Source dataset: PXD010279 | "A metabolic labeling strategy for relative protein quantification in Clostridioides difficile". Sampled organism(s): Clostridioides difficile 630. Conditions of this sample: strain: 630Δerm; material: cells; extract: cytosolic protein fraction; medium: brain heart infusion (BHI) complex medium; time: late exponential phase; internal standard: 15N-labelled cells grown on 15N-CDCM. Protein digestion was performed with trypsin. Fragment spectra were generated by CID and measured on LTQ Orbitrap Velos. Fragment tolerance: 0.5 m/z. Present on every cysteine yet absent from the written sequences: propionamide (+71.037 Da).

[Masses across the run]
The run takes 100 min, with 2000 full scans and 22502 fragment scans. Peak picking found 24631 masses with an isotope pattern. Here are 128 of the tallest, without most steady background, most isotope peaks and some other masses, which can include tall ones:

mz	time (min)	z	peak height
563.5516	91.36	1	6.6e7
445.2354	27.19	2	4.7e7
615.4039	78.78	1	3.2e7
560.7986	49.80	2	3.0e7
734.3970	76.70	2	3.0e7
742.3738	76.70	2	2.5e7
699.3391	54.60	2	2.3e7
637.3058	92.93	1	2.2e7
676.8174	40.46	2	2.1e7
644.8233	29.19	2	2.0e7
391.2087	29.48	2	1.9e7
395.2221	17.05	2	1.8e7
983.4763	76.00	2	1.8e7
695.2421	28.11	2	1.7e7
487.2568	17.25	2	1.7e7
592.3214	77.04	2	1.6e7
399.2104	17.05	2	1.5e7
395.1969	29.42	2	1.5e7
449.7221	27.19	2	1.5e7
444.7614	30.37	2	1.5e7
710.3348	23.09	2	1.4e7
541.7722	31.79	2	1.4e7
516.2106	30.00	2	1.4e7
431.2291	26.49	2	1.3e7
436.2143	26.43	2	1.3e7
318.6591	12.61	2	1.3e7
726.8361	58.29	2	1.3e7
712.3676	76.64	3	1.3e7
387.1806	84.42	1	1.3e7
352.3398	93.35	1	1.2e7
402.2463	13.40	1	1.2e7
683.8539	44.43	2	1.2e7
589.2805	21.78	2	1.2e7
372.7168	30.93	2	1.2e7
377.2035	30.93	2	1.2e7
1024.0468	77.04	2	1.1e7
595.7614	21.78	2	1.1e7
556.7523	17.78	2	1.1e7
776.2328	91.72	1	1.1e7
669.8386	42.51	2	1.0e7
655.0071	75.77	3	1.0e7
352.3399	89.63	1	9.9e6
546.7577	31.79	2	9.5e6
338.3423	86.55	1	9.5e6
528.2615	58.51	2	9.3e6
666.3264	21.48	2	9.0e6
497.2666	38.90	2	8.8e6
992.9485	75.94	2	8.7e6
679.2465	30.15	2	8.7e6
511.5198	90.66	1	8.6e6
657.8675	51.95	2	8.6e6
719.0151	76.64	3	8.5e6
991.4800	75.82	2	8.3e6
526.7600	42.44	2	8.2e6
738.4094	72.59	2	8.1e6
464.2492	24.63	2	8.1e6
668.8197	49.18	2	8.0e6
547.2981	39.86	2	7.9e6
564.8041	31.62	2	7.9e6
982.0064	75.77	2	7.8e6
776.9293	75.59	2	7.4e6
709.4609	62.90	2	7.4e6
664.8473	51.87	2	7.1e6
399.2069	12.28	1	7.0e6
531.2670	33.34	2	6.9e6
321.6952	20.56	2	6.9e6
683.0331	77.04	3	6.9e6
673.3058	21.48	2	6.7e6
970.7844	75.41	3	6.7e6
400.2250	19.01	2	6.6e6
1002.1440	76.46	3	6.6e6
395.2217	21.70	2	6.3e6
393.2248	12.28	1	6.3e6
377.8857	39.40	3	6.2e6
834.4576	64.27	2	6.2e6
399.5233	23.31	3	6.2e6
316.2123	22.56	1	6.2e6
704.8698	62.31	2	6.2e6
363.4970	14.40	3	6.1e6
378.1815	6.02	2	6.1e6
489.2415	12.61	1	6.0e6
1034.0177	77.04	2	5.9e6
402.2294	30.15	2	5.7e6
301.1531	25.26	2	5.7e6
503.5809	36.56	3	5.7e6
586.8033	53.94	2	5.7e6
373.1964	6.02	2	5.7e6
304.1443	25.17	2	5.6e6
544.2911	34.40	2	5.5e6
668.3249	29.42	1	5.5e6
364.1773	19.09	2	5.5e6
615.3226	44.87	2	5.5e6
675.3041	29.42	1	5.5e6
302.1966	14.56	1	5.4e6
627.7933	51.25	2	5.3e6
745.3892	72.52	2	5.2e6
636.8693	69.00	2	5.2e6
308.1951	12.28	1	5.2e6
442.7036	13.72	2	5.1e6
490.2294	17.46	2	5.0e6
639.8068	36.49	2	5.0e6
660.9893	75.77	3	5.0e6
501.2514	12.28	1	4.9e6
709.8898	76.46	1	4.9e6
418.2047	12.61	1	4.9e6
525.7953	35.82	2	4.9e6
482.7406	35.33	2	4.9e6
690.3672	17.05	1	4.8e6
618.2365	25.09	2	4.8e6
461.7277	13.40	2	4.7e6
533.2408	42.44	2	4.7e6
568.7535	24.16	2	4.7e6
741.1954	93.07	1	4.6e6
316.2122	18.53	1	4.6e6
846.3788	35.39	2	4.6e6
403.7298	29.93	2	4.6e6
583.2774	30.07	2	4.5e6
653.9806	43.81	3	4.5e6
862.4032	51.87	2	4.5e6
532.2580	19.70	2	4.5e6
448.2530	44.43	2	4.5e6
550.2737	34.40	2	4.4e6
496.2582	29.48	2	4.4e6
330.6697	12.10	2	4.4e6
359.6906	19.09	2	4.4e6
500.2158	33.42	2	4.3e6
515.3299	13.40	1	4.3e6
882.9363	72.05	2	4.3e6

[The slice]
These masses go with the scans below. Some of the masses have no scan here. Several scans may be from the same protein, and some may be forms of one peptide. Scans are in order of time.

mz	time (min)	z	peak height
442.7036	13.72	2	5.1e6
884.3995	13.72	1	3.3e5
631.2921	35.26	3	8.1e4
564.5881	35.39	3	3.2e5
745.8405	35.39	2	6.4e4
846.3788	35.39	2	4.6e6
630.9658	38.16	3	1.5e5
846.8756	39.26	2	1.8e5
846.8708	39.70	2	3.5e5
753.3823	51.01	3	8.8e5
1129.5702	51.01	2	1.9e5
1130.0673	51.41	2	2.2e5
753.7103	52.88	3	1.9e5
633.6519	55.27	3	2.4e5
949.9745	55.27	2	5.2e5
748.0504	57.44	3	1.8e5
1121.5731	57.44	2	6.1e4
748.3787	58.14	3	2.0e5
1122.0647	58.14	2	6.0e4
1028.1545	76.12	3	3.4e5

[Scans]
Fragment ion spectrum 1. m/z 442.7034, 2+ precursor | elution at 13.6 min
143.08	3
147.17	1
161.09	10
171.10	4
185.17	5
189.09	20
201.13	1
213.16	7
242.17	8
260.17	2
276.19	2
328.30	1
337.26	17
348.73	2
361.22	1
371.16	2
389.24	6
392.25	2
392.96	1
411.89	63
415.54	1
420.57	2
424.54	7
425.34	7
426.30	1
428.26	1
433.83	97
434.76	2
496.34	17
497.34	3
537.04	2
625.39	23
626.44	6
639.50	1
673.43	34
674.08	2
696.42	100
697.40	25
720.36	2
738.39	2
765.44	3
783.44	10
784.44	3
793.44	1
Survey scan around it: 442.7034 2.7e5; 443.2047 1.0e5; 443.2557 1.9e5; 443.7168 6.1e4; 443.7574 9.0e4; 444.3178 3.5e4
Putative peptide: TSAEGYEK
Confidence: 0.99
From: ABC-type transport system, oligopeptide-family solute-binding protein (appA, Q183A6)
Peak assignments: 147.17: y1, 161.09: a2, 171.10: b2-H2O, 189.09: b2, 242.17: b3-H2O, 276.19: y2, 348.73: y6 2+, 389.24: b4, 392.25: y7 2+, 433.83: precursor-H2O 2+, 496.34: y4, 497.34: y4 isotope, 625.39: y5, 626.44: y5 isotope, 696.42: y6, 697.40: y6 isotope, 738.39: b7, 765.44: y7-H2O, 783.44: y7, 784.44: y7 isotope

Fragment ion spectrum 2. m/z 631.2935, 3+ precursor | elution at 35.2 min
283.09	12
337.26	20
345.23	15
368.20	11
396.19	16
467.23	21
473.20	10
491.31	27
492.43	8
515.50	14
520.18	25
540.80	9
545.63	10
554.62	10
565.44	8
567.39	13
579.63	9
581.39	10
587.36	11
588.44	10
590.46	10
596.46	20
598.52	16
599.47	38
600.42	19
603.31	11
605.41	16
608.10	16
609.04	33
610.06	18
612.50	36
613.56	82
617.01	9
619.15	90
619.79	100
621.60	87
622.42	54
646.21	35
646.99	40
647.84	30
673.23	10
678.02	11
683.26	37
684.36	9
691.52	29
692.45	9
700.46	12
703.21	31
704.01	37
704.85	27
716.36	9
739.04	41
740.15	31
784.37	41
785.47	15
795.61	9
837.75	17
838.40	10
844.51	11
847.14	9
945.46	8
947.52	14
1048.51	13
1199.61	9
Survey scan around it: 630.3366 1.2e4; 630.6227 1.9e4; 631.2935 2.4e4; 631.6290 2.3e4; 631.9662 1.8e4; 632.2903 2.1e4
Putative peptide: AKSNSN[Deamidated]LQTYTYSEER
Confidence: 0.55
Competing matches: AKSN[Deamidated]SNLQTYTYSEER (confidence 0.40)
Positional isomers that this scan does not fully resolve.
From: ABC-type transport system, oligopeptide-family solute-binding protein (appA, Q183A6)
Peak assignments (first sequence): 473.20: b9 2+, 520.18: y4, 554.62: b10 2+, 596.46: b11-H2O 2+, 603.31: b6, 605.41: b11 2+, 678.02: b12-H2O 2+, 683.26: y5, 684.36: y5 isotope, 703.21: y11 2+, 716.36: b7, 784.37: y6, 785.47: y6 isotope, 844.51: b8, 847.14: y14 2+, 945.46: b9, 947.52: y7, 1048.51: y8

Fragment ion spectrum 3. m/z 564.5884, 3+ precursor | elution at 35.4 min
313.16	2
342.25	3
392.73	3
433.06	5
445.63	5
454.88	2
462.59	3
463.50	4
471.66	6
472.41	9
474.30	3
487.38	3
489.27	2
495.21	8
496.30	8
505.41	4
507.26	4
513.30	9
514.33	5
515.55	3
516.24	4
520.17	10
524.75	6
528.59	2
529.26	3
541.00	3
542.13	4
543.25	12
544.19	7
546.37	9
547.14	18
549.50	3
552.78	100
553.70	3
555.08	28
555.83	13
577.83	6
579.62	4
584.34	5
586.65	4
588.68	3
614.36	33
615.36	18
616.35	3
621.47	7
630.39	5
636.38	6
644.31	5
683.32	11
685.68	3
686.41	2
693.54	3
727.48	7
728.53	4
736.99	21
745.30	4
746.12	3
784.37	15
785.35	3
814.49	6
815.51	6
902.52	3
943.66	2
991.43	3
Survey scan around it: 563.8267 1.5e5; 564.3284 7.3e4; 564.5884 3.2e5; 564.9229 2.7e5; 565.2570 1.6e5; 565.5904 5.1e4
Putative peptide: SNSNLQTYTYSEER
Confidence: 0.99
From: ABC-type transport system, oligopeptide-family solute-binding protein (appA, Q183A6)
Peak assignments: 474.30: y7 2+, 496.30: b9-H2O 2+, 516.24: b5, 520.17: y4, 644.31: b6, 683.32: y5, 736.99: y12-H2O 2+, 745.30: b7, 784.37: y6, 785.35: y6 isotope

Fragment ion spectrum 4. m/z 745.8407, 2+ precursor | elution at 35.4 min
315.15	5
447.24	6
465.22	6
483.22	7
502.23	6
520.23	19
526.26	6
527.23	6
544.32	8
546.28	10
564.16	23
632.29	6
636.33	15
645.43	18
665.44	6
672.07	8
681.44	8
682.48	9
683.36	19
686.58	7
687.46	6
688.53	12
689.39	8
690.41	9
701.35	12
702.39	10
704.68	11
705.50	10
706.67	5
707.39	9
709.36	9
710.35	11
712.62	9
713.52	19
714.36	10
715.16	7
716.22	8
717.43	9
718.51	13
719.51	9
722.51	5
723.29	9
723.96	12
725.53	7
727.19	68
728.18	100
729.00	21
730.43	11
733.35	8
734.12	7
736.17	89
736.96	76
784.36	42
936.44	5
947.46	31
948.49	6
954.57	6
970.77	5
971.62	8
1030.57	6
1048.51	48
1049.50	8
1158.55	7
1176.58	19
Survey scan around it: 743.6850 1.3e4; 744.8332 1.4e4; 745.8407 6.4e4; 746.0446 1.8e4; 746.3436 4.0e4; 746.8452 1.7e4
Relative to scan 3, this peptide measures about 201.08 Da lighter. The two peak together, so the shorter may have broken off the longer in the ion source. Shared peaks include that scan's y4, y5 and y6. Shifted by that mass: that scan's b5 to 315.15 (b3 here), b7 to 544.32 (b5 here).
Putative peptide: SNLQTYTYSEER
Confidence: 0.99
From: ABC-type transport system, oligopeptide-family solute-binding protein (appA, Q183A6)
Peak assignments: 315.15: b3, 465.22: y7-H2O 2+, 502.23: y4-H2O, 520.23: y4, 526.26: b5-H2O, 544.32: b5, 645.43: y10 2+, 665.44: y5-H2O, 683.36: y5, 690.41: b6-NH3, 707.39: b6, 784.36: y6, 947.46: y7, 948.49: y7 isotope, 954.57: b8-NH3, 971.62: b8, 1048.51: y8, 1049.50: y8 isotope, 1158.55: y9-H2O, 1176.58: y9

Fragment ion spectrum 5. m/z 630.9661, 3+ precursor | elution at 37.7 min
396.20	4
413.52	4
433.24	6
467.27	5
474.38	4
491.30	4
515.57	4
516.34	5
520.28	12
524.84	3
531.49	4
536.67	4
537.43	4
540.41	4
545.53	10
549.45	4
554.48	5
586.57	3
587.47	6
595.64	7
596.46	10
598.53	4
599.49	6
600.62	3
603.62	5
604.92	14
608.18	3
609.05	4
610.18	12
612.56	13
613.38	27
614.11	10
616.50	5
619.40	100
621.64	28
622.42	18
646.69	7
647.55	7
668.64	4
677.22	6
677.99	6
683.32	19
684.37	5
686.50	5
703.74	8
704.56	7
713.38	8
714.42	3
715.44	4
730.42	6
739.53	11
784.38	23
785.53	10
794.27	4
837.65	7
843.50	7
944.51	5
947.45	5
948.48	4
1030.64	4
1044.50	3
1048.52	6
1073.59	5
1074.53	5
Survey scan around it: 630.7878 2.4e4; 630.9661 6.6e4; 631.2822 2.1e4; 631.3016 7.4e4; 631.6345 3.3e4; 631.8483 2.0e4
Against scan 3, this peptide measures about 199.13 Da heavier. Recurring here: scan 3's y4, y5 and y6. Moved by the same mass: that scan's b5 to 715.44 (b7 here), b6 to 843.50 (b8 here), b7 to 944.51 (b9 here).
Putative peptide: AKSNSNLQTYTYSEER
Confidence: 0.99
From: ABC-type transport system, oligopeptide-family solute-binding protein (appA, Q183A6)
Peak assignments: 433.24: y3, 520.28: y4, 524.84: y8 2+, 545.53: b10-H2O 2+, 604.92: b11 2+, 683.32: y5, 684.37: y5 isotope, 715.44: b7, 784.38: y6, 785.53: y6 isotope, 843.50: b8, 944.51: b9, 947.45: y7, 948.48: y7 isotope, 1048.52: y8

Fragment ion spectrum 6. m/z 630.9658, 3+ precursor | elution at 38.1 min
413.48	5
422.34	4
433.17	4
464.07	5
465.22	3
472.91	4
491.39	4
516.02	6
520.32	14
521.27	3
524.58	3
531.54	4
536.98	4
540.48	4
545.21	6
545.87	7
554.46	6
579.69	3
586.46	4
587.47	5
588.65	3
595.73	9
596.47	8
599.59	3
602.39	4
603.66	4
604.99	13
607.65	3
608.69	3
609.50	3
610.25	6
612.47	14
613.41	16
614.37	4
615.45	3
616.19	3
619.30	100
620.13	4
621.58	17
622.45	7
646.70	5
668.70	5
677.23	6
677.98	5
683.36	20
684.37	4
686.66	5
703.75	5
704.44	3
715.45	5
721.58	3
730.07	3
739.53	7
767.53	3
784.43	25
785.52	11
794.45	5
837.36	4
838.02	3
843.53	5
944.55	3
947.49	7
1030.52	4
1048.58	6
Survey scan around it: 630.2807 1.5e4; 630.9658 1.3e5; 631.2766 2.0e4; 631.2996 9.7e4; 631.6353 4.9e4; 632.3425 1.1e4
Same precursor as scan 5 and at about the same time. Recurring here: scan 5's b8, b9, b11 2+, y4, y5, y6, y7 and y8.
Putative peptide: AKSNSNLQTYTYSEER
Confidence: 0.99
From: ABC-type transport system, oligopeptide-family solute-binding protein (appA, Q183A6)
Peak assignments: 520.32: y4, 521.27: y4 isotope, 595.73: b11-H2O 2+, 602.39: b6, 604.99: b11 2+, 683.36: y5, 684.37: y5 isotope, 715.45: b7, 784.43: y6, 785.52: y6 isotope, 843.53: b8, 944.55: b9, 947.49: y7, 1048.58: y8

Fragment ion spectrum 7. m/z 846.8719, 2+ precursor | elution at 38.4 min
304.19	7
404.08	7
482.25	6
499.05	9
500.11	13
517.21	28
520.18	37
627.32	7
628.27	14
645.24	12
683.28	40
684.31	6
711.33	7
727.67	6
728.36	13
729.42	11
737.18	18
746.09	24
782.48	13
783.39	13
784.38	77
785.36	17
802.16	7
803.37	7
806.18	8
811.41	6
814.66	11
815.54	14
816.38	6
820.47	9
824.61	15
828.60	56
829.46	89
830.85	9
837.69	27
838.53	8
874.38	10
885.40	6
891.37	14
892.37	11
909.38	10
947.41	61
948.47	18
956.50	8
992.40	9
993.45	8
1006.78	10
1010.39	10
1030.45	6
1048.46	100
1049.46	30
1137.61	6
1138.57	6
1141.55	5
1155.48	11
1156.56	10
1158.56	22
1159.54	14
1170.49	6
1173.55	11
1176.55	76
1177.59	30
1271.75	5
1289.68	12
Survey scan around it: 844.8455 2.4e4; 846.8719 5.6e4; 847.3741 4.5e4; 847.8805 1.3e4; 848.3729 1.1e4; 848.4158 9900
Relative to scan 3, the neutral mass is about 0.99 Da heavier. The peaks in common include scan 3's y4, y5 and y6.
Putative peptide: SN[Deamidated]SNLQTYTYSEER
Confidence: 0.80
Competing matches: SNSN[Deamidated]LQTYTYSEER (confidence 0.15)
Positional isomers that this scan does not fully resolve.
From: ABC-type transport system, oligopeptide-family solute-binding protein (appA, Q183A6)
Peak assignments (first sequence): 304.19: y2, 404.08: b4, 500.11: b5-NH3, 517.21: b5, 520.18: y4, 627.32: b6-H2O, 628.27: b6-NH3, 645.24: b6, 683.28: y5, 684.31: y5 isotope, 728.36: b7-H2O, 746.09: y12 2+, 784.38: y6, 785.36: y6 isotope, 803.37: y13 2+, 837.69: precursor-H2O 2+, 891.37: b8-H2O, 909.38: b8, 947.41: y7, 948.47: y7 isotope, 992.40: b9-H2O, 1010.39: b9, 1030.45: y8-H2O, 1048.46: y8, 1049.46: y8 isotope, 1155.48: b10-H2O, 1156.56: b10-H2O isotope, 1173.55: b10, 1176.55: y9, 1177.59: y9 isotope, 1289.68: y10

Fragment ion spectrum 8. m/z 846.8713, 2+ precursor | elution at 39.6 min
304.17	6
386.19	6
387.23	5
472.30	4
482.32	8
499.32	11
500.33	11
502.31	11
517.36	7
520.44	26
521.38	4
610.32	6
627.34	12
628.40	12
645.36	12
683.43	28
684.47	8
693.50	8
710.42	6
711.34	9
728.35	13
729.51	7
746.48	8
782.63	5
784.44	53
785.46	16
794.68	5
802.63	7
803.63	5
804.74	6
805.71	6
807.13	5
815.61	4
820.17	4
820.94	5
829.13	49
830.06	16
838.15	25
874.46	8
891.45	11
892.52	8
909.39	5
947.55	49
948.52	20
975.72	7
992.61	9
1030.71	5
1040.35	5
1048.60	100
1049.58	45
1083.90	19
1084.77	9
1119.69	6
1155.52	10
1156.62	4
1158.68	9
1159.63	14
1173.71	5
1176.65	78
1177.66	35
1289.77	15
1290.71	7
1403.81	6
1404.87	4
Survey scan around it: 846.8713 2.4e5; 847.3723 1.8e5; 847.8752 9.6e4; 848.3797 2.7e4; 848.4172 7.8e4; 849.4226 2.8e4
Against scan 3, the neutral mass is about 0.98 Da heavier. The peaks in common include scan 3's y4, y5 and y6.
Putative peptide: SN[Deamidated]SNLQTYTYSEER
Confidence: 0.80
Competing matches: SNSN[Deamidated]LQTYTYSEER (confidence 0.15)
Positional isomers that this scan does not fully resolve.
From: ABC-type transport system, oligopeptide-family solute-binding protein (appA, Q183A6)
Peak assignments (first sequence): 304.17: y2, 386.19: b4-H2O, 499.32: b5-H2O, 500.33: b5-NH3, 502.31: y4-H2O, 517.36: b5, 520.44: y4, 521.38: y4 isotope, 627.34: b6-H2O, 645.36: b6, 683.43: y5, 684.47: y5 isotope, 693.50: y11-H2O 2+, 728.35: b7-H2O, 746.48: b7, 784.44: y6, 785.46: y6 isotope, 838.15: precursor-H2O 2+, 891.45: b8-H2O, 909.39: b8, 947.55: y7, 948.52: y7 isotope, 992.61: b9-H2O, 1030.71: y8-H2O, 1048.60: y8, 1049.58: y8 isotope, 1155.52: b10-H2O, 1158.68: y9-H2O, 1159.63: y9-NH3, 1173.71: b10, 1176.65: y9, 1177.66: y9 isotope, 1289.77: y10, 1290.71: y10 isotope, 1403.81: y11, 1404.87: y11 isotope

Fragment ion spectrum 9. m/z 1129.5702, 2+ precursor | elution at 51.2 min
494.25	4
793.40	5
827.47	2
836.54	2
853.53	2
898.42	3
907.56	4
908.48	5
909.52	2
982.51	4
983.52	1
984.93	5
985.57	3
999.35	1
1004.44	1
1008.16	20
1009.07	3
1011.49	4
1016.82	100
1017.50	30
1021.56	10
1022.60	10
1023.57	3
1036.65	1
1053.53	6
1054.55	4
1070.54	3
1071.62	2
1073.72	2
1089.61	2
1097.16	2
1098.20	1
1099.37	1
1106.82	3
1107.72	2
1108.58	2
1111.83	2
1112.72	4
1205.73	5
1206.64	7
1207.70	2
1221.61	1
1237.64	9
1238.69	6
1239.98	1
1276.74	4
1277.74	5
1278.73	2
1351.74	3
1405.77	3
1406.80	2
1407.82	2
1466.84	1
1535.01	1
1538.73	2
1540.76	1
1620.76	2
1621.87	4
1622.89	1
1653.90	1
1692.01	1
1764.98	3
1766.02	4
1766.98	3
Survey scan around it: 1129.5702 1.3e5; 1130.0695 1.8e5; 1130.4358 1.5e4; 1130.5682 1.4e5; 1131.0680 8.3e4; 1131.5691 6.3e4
Putative peptide: IIPNEASQEAALNNGEISLM[Oxidation]K
Confidence: 0.99
From: ABC-type transport system, oligopeptide-family solute-binding protein (appA, Q183A6)
Peak assignments: 494.25: y4, 793.40: y7, 907.56: y8, 982.51: b9, 983.52: b9 isotope, 1016.82: y19 2+, 1021.56: y9, 1053.53: b10, 1054.55: b10 isotope, 1205.73: y11, 1237.64: b12, 1238.69: b12 isotope, 1276.74: y12, 1351.74: b13, 1405.77: y13, 1406.80: y13 isotope, 1764.98: b17

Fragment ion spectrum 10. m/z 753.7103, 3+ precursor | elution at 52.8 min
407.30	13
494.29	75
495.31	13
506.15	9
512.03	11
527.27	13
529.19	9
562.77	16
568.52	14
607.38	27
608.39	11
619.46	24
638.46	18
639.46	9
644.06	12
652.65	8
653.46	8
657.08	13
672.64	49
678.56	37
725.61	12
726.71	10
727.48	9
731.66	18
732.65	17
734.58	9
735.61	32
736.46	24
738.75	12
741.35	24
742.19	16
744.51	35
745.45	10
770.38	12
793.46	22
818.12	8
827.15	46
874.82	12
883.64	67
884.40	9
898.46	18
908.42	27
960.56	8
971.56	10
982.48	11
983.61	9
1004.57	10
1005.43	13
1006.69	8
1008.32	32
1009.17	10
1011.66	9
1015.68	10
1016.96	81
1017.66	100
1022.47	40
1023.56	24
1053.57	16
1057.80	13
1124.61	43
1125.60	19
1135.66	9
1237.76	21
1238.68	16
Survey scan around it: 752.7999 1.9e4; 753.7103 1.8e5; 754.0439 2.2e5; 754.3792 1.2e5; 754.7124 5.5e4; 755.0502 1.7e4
Compared with scan 9, this peptide measures about 0.98 Da heavier. The peaks in common include that scan's b9, b10, b12, y4, y7 and y19 2+.
Putative peptide: IIPNEASQEAALNN[Deamidated]GEISLM[Oxidation]K
Confidence: 0.98
From: ABC-type transport system, oligopeptide-family solute-binding protein (appA, Q183A6)
Peak assignments: 407.30: y3, 494.29: y4, 495.31: y4 isotope, 512.03: y9 2+, 527.27: b10 2+, 562.77: b11 2+, 568.52: y10 2+, 607.38: y5, 608.39: y5 isotope, 619.46: b12 2+, 638.46: b6, 736.46: y6, 793.46: y7, 818.12: b16-H2O 2+, 827.15: b16 2+, 883.64: b17 2+, 908.42: y8, 982.48: b9, 1016.96: y19 2+, 1022.47: y9, 1023.56: y9 isotope, 1053.57: b10, 1124.61: b11, 1125.60: b11 isotope, 1135.66: y10, 1237.76: b12, 1238.68: b12 isotope

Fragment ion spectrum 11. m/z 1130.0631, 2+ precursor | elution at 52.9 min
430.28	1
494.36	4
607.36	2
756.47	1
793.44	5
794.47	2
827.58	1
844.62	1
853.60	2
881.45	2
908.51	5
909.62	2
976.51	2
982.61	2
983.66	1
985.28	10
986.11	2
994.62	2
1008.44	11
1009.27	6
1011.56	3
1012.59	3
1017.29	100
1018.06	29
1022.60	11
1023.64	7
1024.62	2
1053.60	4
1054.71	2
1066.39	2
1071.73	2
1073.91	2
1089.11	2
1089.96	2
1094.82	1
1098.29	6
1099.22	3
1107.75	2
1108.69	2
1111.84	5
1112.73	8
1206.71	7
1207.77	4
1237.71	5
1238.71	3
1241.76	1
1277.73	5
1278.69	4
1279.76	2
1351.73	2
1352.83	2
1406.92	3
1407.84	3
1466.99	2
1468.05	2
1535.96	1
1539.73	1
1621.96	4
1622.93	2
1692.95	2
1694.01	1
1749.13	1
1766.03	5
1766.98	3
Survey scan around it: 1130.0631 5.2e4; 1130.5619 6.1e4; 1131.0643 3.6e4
The same neutral mass as scan 10, in a different charge state and at about the same time. Shared peaks include that scan's b9, b10, b12, y4, y7, y8, y9 and y19 2+.
Putative peptide: IIPNEASQEAALNN[Deamidated]GEISLM[Oxidation]K
Confidence: 0.95
From: ABC-type transport system, oligopeptide-family solute-binding protein (appA, Q183A6)
Peak assignments: 494.36: y4, 793.44: y7, 794.47: y7 isotope, 908.51: y8, 909.62: y8 isotope, 982.61: b9, 983.66: b9 isotope, 1008.44: y19-H2O 2+ or y19-NH3 2+, 1017.29: y19 2+, 1022.60: y9, 1023.64: y9 isotope, 1053.60: b10, 1054.71: b10 isotope, 1107.75: b11-NH3, 1108.69: b11-NH3 isotope, 1206.71: y11, 1207.77: y11 isotope, 1237.71: b12, 1238.71: b12 isotope, 1277.73: y12, 1278.69: y12 isotope, 1351.73: b13, 1352.83: b13 isotope, 1406.92: y13, 1407.84: y13 isotope, 1466.99: b14, 1468.05: b14 isotope, 1621.96: y15, 1622.93: y15 isotope, 1766.03: b17, 1766.98: b17 isotope

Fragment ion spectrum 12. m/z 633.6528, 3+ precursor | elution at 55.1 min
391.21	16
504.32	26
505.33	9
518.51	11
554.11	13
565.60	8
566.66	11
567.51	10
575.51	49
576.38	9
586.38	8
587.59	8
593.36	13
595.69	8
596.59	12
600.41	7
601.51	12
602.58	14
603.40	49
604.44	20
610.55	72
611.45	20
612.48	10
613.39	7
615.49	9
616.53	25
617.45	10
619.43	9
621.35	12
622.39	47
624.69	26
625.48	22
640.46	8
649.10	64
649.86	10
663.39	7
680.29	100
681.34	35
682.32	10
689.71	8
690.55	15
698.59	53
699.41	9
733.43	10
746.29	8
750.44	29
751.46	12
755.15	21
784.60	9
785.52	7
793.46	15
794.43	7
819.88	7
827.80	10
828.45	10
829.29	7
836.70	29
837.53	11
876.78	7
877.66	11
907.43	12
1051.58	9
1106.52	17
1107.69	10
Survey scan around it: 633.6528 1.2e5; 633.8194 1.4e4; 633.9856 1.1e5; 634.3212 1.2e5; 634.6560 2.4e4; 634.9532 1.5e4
Putative peptide: LNYIVFNQNISNM[Oxidation]ANK
Confidence: 0.99
From: ABC-type transport system, oligopeptide-family solute-binding protein (appA, Q183A6)
Peak assignments: 391.21: b3, 504.32: b4, 505.33: b4 isotope, 518.51: y9 2+, 554.11: b9 2+, 575.51: y10 2+, 586.38: b5-NH3, 593.36: y5, 601.51: b10-H2O 2+, 603.40: b5, 604.44: b5 isotope, 610.55: b10 2+, 649.10: y11 2+, 663.39: y6-NH3, 680.29: y6, 681.34: y6 isotope, 698.59: y12 2+, 733.43: b6-NH3, 750.44: b6, 751.46: b6 isotope, 755.15: y13 2+, 784.60: b13 2+, 793.46: y7, 794.43: y7 isotope, 819.88: b14 2+, 836.70: y14 2+, 907.43: y8, 1106.52: b9, 1107.69: b9 isotope

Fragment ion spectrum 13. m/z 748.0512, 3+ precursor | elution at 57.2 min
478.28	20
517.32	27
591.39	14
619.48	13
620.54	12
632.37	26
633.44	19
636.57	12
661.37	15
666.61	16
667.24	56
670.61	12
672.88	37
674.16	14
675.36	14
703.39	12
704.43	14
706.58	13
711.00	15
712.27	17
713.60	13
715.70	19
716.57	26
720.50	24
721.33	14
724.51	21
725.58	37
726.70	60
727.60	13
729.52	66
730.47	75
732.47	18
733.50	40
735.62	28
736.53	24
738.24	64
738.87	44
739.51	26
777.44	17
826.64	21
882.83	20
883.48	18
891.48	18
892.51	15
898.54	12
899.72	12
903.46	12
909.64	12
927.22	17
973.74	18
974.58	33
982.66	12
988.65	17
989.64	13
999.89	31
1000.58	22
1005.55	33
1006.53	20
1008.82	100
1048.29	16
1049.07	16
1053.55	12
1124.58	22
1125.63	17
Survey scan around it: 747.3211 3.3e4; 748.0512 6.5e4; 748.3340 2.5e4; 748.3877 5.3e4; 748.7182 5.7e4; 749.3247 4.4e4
Against scan 9, this peptide measures about 15.99 Da lighter. Shared peaks include scan 9's b10. Moved by the same mass, divided by the ion's charge: scan 9's y4 to 478.28, y7 to 777.44, y8 to 891.48, y9 to 1005.55, y19 2+ to 1008.82.
Putative peptide: IIPNEASQEAALNNGEISLMK
Confidence: 0.99
From: ABC-type transport system, oligopeptide-family solute-binding protein (appA, Q183A6)
Peak assignments: 478.28: y4, 591.39: y5, 619.48: b12 2+, 703.39: y6-NH3, 720.50: y6, 721.33: y6 isotope, 733.50: b14 2+, 777.44: y7, 826.64: b16 2+, 891.48: y8, 1005.55: y9, 1006.53: y9 isotope, 1008.82: y19 2+, 1053.55: b10, 1124.58: b11, 1125.63: b11 isotope

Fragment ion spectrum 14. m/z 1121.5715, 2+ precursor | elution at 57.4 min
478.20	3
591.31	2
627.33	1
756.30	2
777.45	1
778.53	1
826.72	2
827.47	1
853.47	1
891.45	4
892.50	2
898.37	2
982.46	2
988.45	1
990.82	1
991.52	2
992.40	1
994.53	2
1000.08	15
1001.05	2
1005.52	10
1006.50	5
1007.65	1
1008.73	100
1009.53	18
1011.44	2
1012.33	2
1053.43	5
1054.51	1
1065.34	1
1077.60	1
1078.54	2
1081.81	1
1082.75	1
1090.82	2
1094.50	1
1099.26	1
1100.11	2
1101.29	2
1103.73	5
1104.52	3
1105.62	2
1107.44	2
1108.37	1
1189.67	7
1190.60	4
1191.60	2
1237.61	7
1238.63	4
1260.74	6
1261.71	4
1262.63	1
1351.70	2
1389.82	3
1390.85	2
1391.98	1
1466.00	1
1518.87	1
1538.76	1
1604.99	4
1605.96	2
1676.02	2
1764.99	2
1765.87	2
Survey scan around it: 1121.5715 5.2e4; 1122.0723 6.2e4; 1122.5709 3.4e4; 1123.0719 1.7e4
The same neutral mass as scan 13, at another charge and at about the same time. Shared peaks include scan 13's b10, y4, y8, y9 and y19 2+.
Putative peptide: IIPNEASQEAALNNGEISLMK
Confidence: 0.99
From: ABC-type transport system, oligopeptide-family solute-binding protein (appA, Q183A6)
Peak assignments: 478.20: y4, 891.45: y8, 892.50: y8 isotope, 982.46: b9, 1005.52: y9, 1006.50: y9 isotope, 1008.73: y19 2+, 1053.43: b10, 1054.51: b10 isotope, 1189.67: y11, 1190.60: y11 isotope, 1237.61: b12, 1238.63: b12 isotope, 1260.74: y12, 1261.71: y12 isotope, 1389.82: y13, 1390.85: y13 isotope, 1604.99: y15, 1605.96: y15 isotope, 1764.99: b17, 1765.87: b17 isotope

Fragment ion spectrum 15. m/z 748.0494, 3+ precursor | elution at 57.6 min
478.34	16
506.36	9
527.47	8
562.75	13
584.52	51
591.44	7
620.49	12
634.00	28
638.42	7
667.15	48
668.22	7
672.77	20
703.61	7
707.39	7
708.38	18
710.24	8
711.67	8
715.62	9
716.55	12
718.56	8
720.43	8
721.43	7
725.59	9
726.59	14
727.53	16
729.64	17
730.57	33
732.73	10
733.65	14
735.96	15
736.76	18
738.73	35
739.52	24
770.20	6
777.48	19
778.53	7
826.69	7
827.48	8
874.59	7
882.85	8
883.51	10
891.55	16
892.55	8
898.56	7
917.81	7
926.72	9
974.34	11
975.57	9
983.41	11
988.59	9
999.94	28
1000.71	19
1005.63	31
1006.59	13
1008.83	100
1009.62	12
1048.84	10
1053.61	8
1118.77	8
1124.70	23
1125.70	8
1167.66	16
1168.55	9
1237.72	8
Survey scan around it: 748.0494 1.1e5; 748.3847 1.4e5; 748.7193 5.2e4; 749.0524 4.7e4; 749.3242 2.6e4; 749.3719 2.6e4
The same neutral mass as scan 14, in a different charge state and at about the same time. The peaks in common include scan 14's b10, b12, y4, y8, y9 and y19 2+.
Putative peptide: IIPNEASQEAALNNGEISLMK
Confidence: 0.99
From: ABC-type transport system, oligopeptide-family solute-binding protein (appA, Q183A6)
Peak assignments: 478.34: y4, 527.47: b10 2+, 591.44: y5, 638.42: b6, 707.39: b7-H2O, 720.43: y6, 725.59: b7, 733.65: b14 2+, 777.48: y7, 778.53: y7 isotope, 826.69: b16 2+, 891.55: y8, 892.55: y8 isotope, 926.72: b18 2+, 983.41: b19 2+, 988.59: y9-NH3, 1005.63: y9, 1006.59: y9 isotope, 1008.83: y19 2+, 1048.84: b20 2+, 1053.61: b10, 1118.77: y10, 1124.70: b11, 1125.70: b11 isotope, 1237.72: b12

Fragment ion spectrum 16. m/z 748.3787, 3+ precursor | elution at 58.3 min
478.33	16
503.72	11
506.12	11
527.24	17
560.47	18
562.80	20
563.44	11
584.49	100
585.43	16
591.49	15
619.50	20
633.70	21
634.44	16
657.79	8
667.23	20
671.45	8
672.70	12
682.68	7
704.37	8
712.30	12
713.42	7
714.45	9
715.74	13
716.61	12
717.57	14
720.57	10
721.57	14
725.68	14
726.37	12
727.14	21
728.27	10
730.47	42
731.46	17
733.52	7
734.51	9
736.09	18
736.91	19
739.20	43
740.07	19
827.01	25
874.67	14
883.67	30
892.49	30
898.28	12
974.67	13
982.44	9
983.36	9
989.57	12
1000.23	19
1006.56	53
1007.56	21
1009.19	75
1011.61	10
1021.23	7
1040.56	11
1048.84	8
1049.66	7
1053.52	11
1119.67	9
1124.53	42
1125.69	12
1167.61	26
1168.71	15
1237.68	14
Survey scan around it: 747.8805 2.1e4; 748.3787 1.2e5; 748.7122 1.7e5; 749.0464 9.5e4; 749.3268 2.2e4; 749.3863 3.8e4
Relative to scan 13, this peptide measures about 0.98 Da heavier. Shared peaks include that scan's b10, b11, b12 2+, b16 2+, y4, y5, y6 and y19 2+.
Putative peptide: IIPNEASQEAALNN[Deamidated]GEISLMK
Confidence: 0.90
From: ABC-type transport system, oligopeptide-family solute-binding protein (appA, Q183A6)
Peak assignments: 478.33: y4, 527.24: b10 2+, 560.47: y10 2+, 562.80: b11 2+, 591.49: y5, 619.50: b12 2+, 720.57: y6, 827.01: b16 2+, 883.67: b17 2+, 892.49: y8, 982.44: b9, 1006.56: y9, 1007.56: y9 isotope, 1009.19: y19 2+, 1053.52: b10, 1119.67: y10, 1124.53: b11, 1125.69: b11 isotope, 1237.68: b12

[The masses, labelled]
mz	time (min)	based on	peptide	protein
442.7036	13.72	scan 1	TSAEGYEK	appA
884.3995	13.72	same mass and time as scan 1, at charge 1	TSAEGYEK	appA
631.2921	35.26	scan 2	AKSNSN[Deamidated]LQTYTYSEER (site uncertain)	appA
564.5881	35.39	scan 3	SNSNLQTYTYSEER	appA
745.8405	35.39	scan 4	SNLQTYTYSEER	appA
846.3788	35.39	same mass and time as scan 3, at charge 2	SNSNLQTYTYSEER	appA
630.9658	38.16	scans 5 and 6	AKSNSNLQTYTYSEER	appA
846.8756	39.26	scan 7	SN[Deamidated]SNLQTYTYSEER (site uncertain)	appA
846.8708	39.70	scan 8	SN[Deamidated]SNLQTYTYSEER (site uncertain)	appA
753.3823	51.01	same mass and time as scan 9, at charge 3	IIPNEASQEAALNNGEISLM[Oxidation]K	appA
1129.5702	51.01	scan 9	IIPNEASQEAALNNGEISLM[Oxidation]K	appA
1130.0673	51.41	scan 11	IIPNEASQEAALNN[Deamidated]GEISLM[Oxidation]K	appA
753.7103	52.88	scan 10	IIPNEASQEAALNN[Deamidated]GEISLM[Oxidation]K	appA
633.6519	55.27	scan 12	LNYIVFNQNISNM[Oxidation]ANK	appA
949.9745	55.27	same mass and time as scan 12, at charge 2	LNYIVFNQNISNM[Oxidation]ANK	appA
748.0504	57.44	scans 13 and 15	IIPNEASQEAALNNGEISLMK	appA
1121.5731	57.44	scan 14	IIPNEASQEAALNNGEISLMK	appA
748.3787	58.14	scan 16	IIPNEASQEAALNN[Deamidated]GEISLMK	appA
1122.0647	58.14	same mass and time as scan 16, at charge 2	IIPNEASQEAALNN[Deamidated]GEISLMK	appA
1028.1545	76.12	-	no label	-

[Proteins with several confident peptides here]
- Scans 1, 2, 3, 4, 5, 6, 7, 8, 9, 10, 11, 12, 13, 14, 15 and 16: 6 peptides of ABC-type transport system, oligopeptide-family solute-binding protein (appA, Q183A6). These scans cover residues 233-293 of its 519 residues.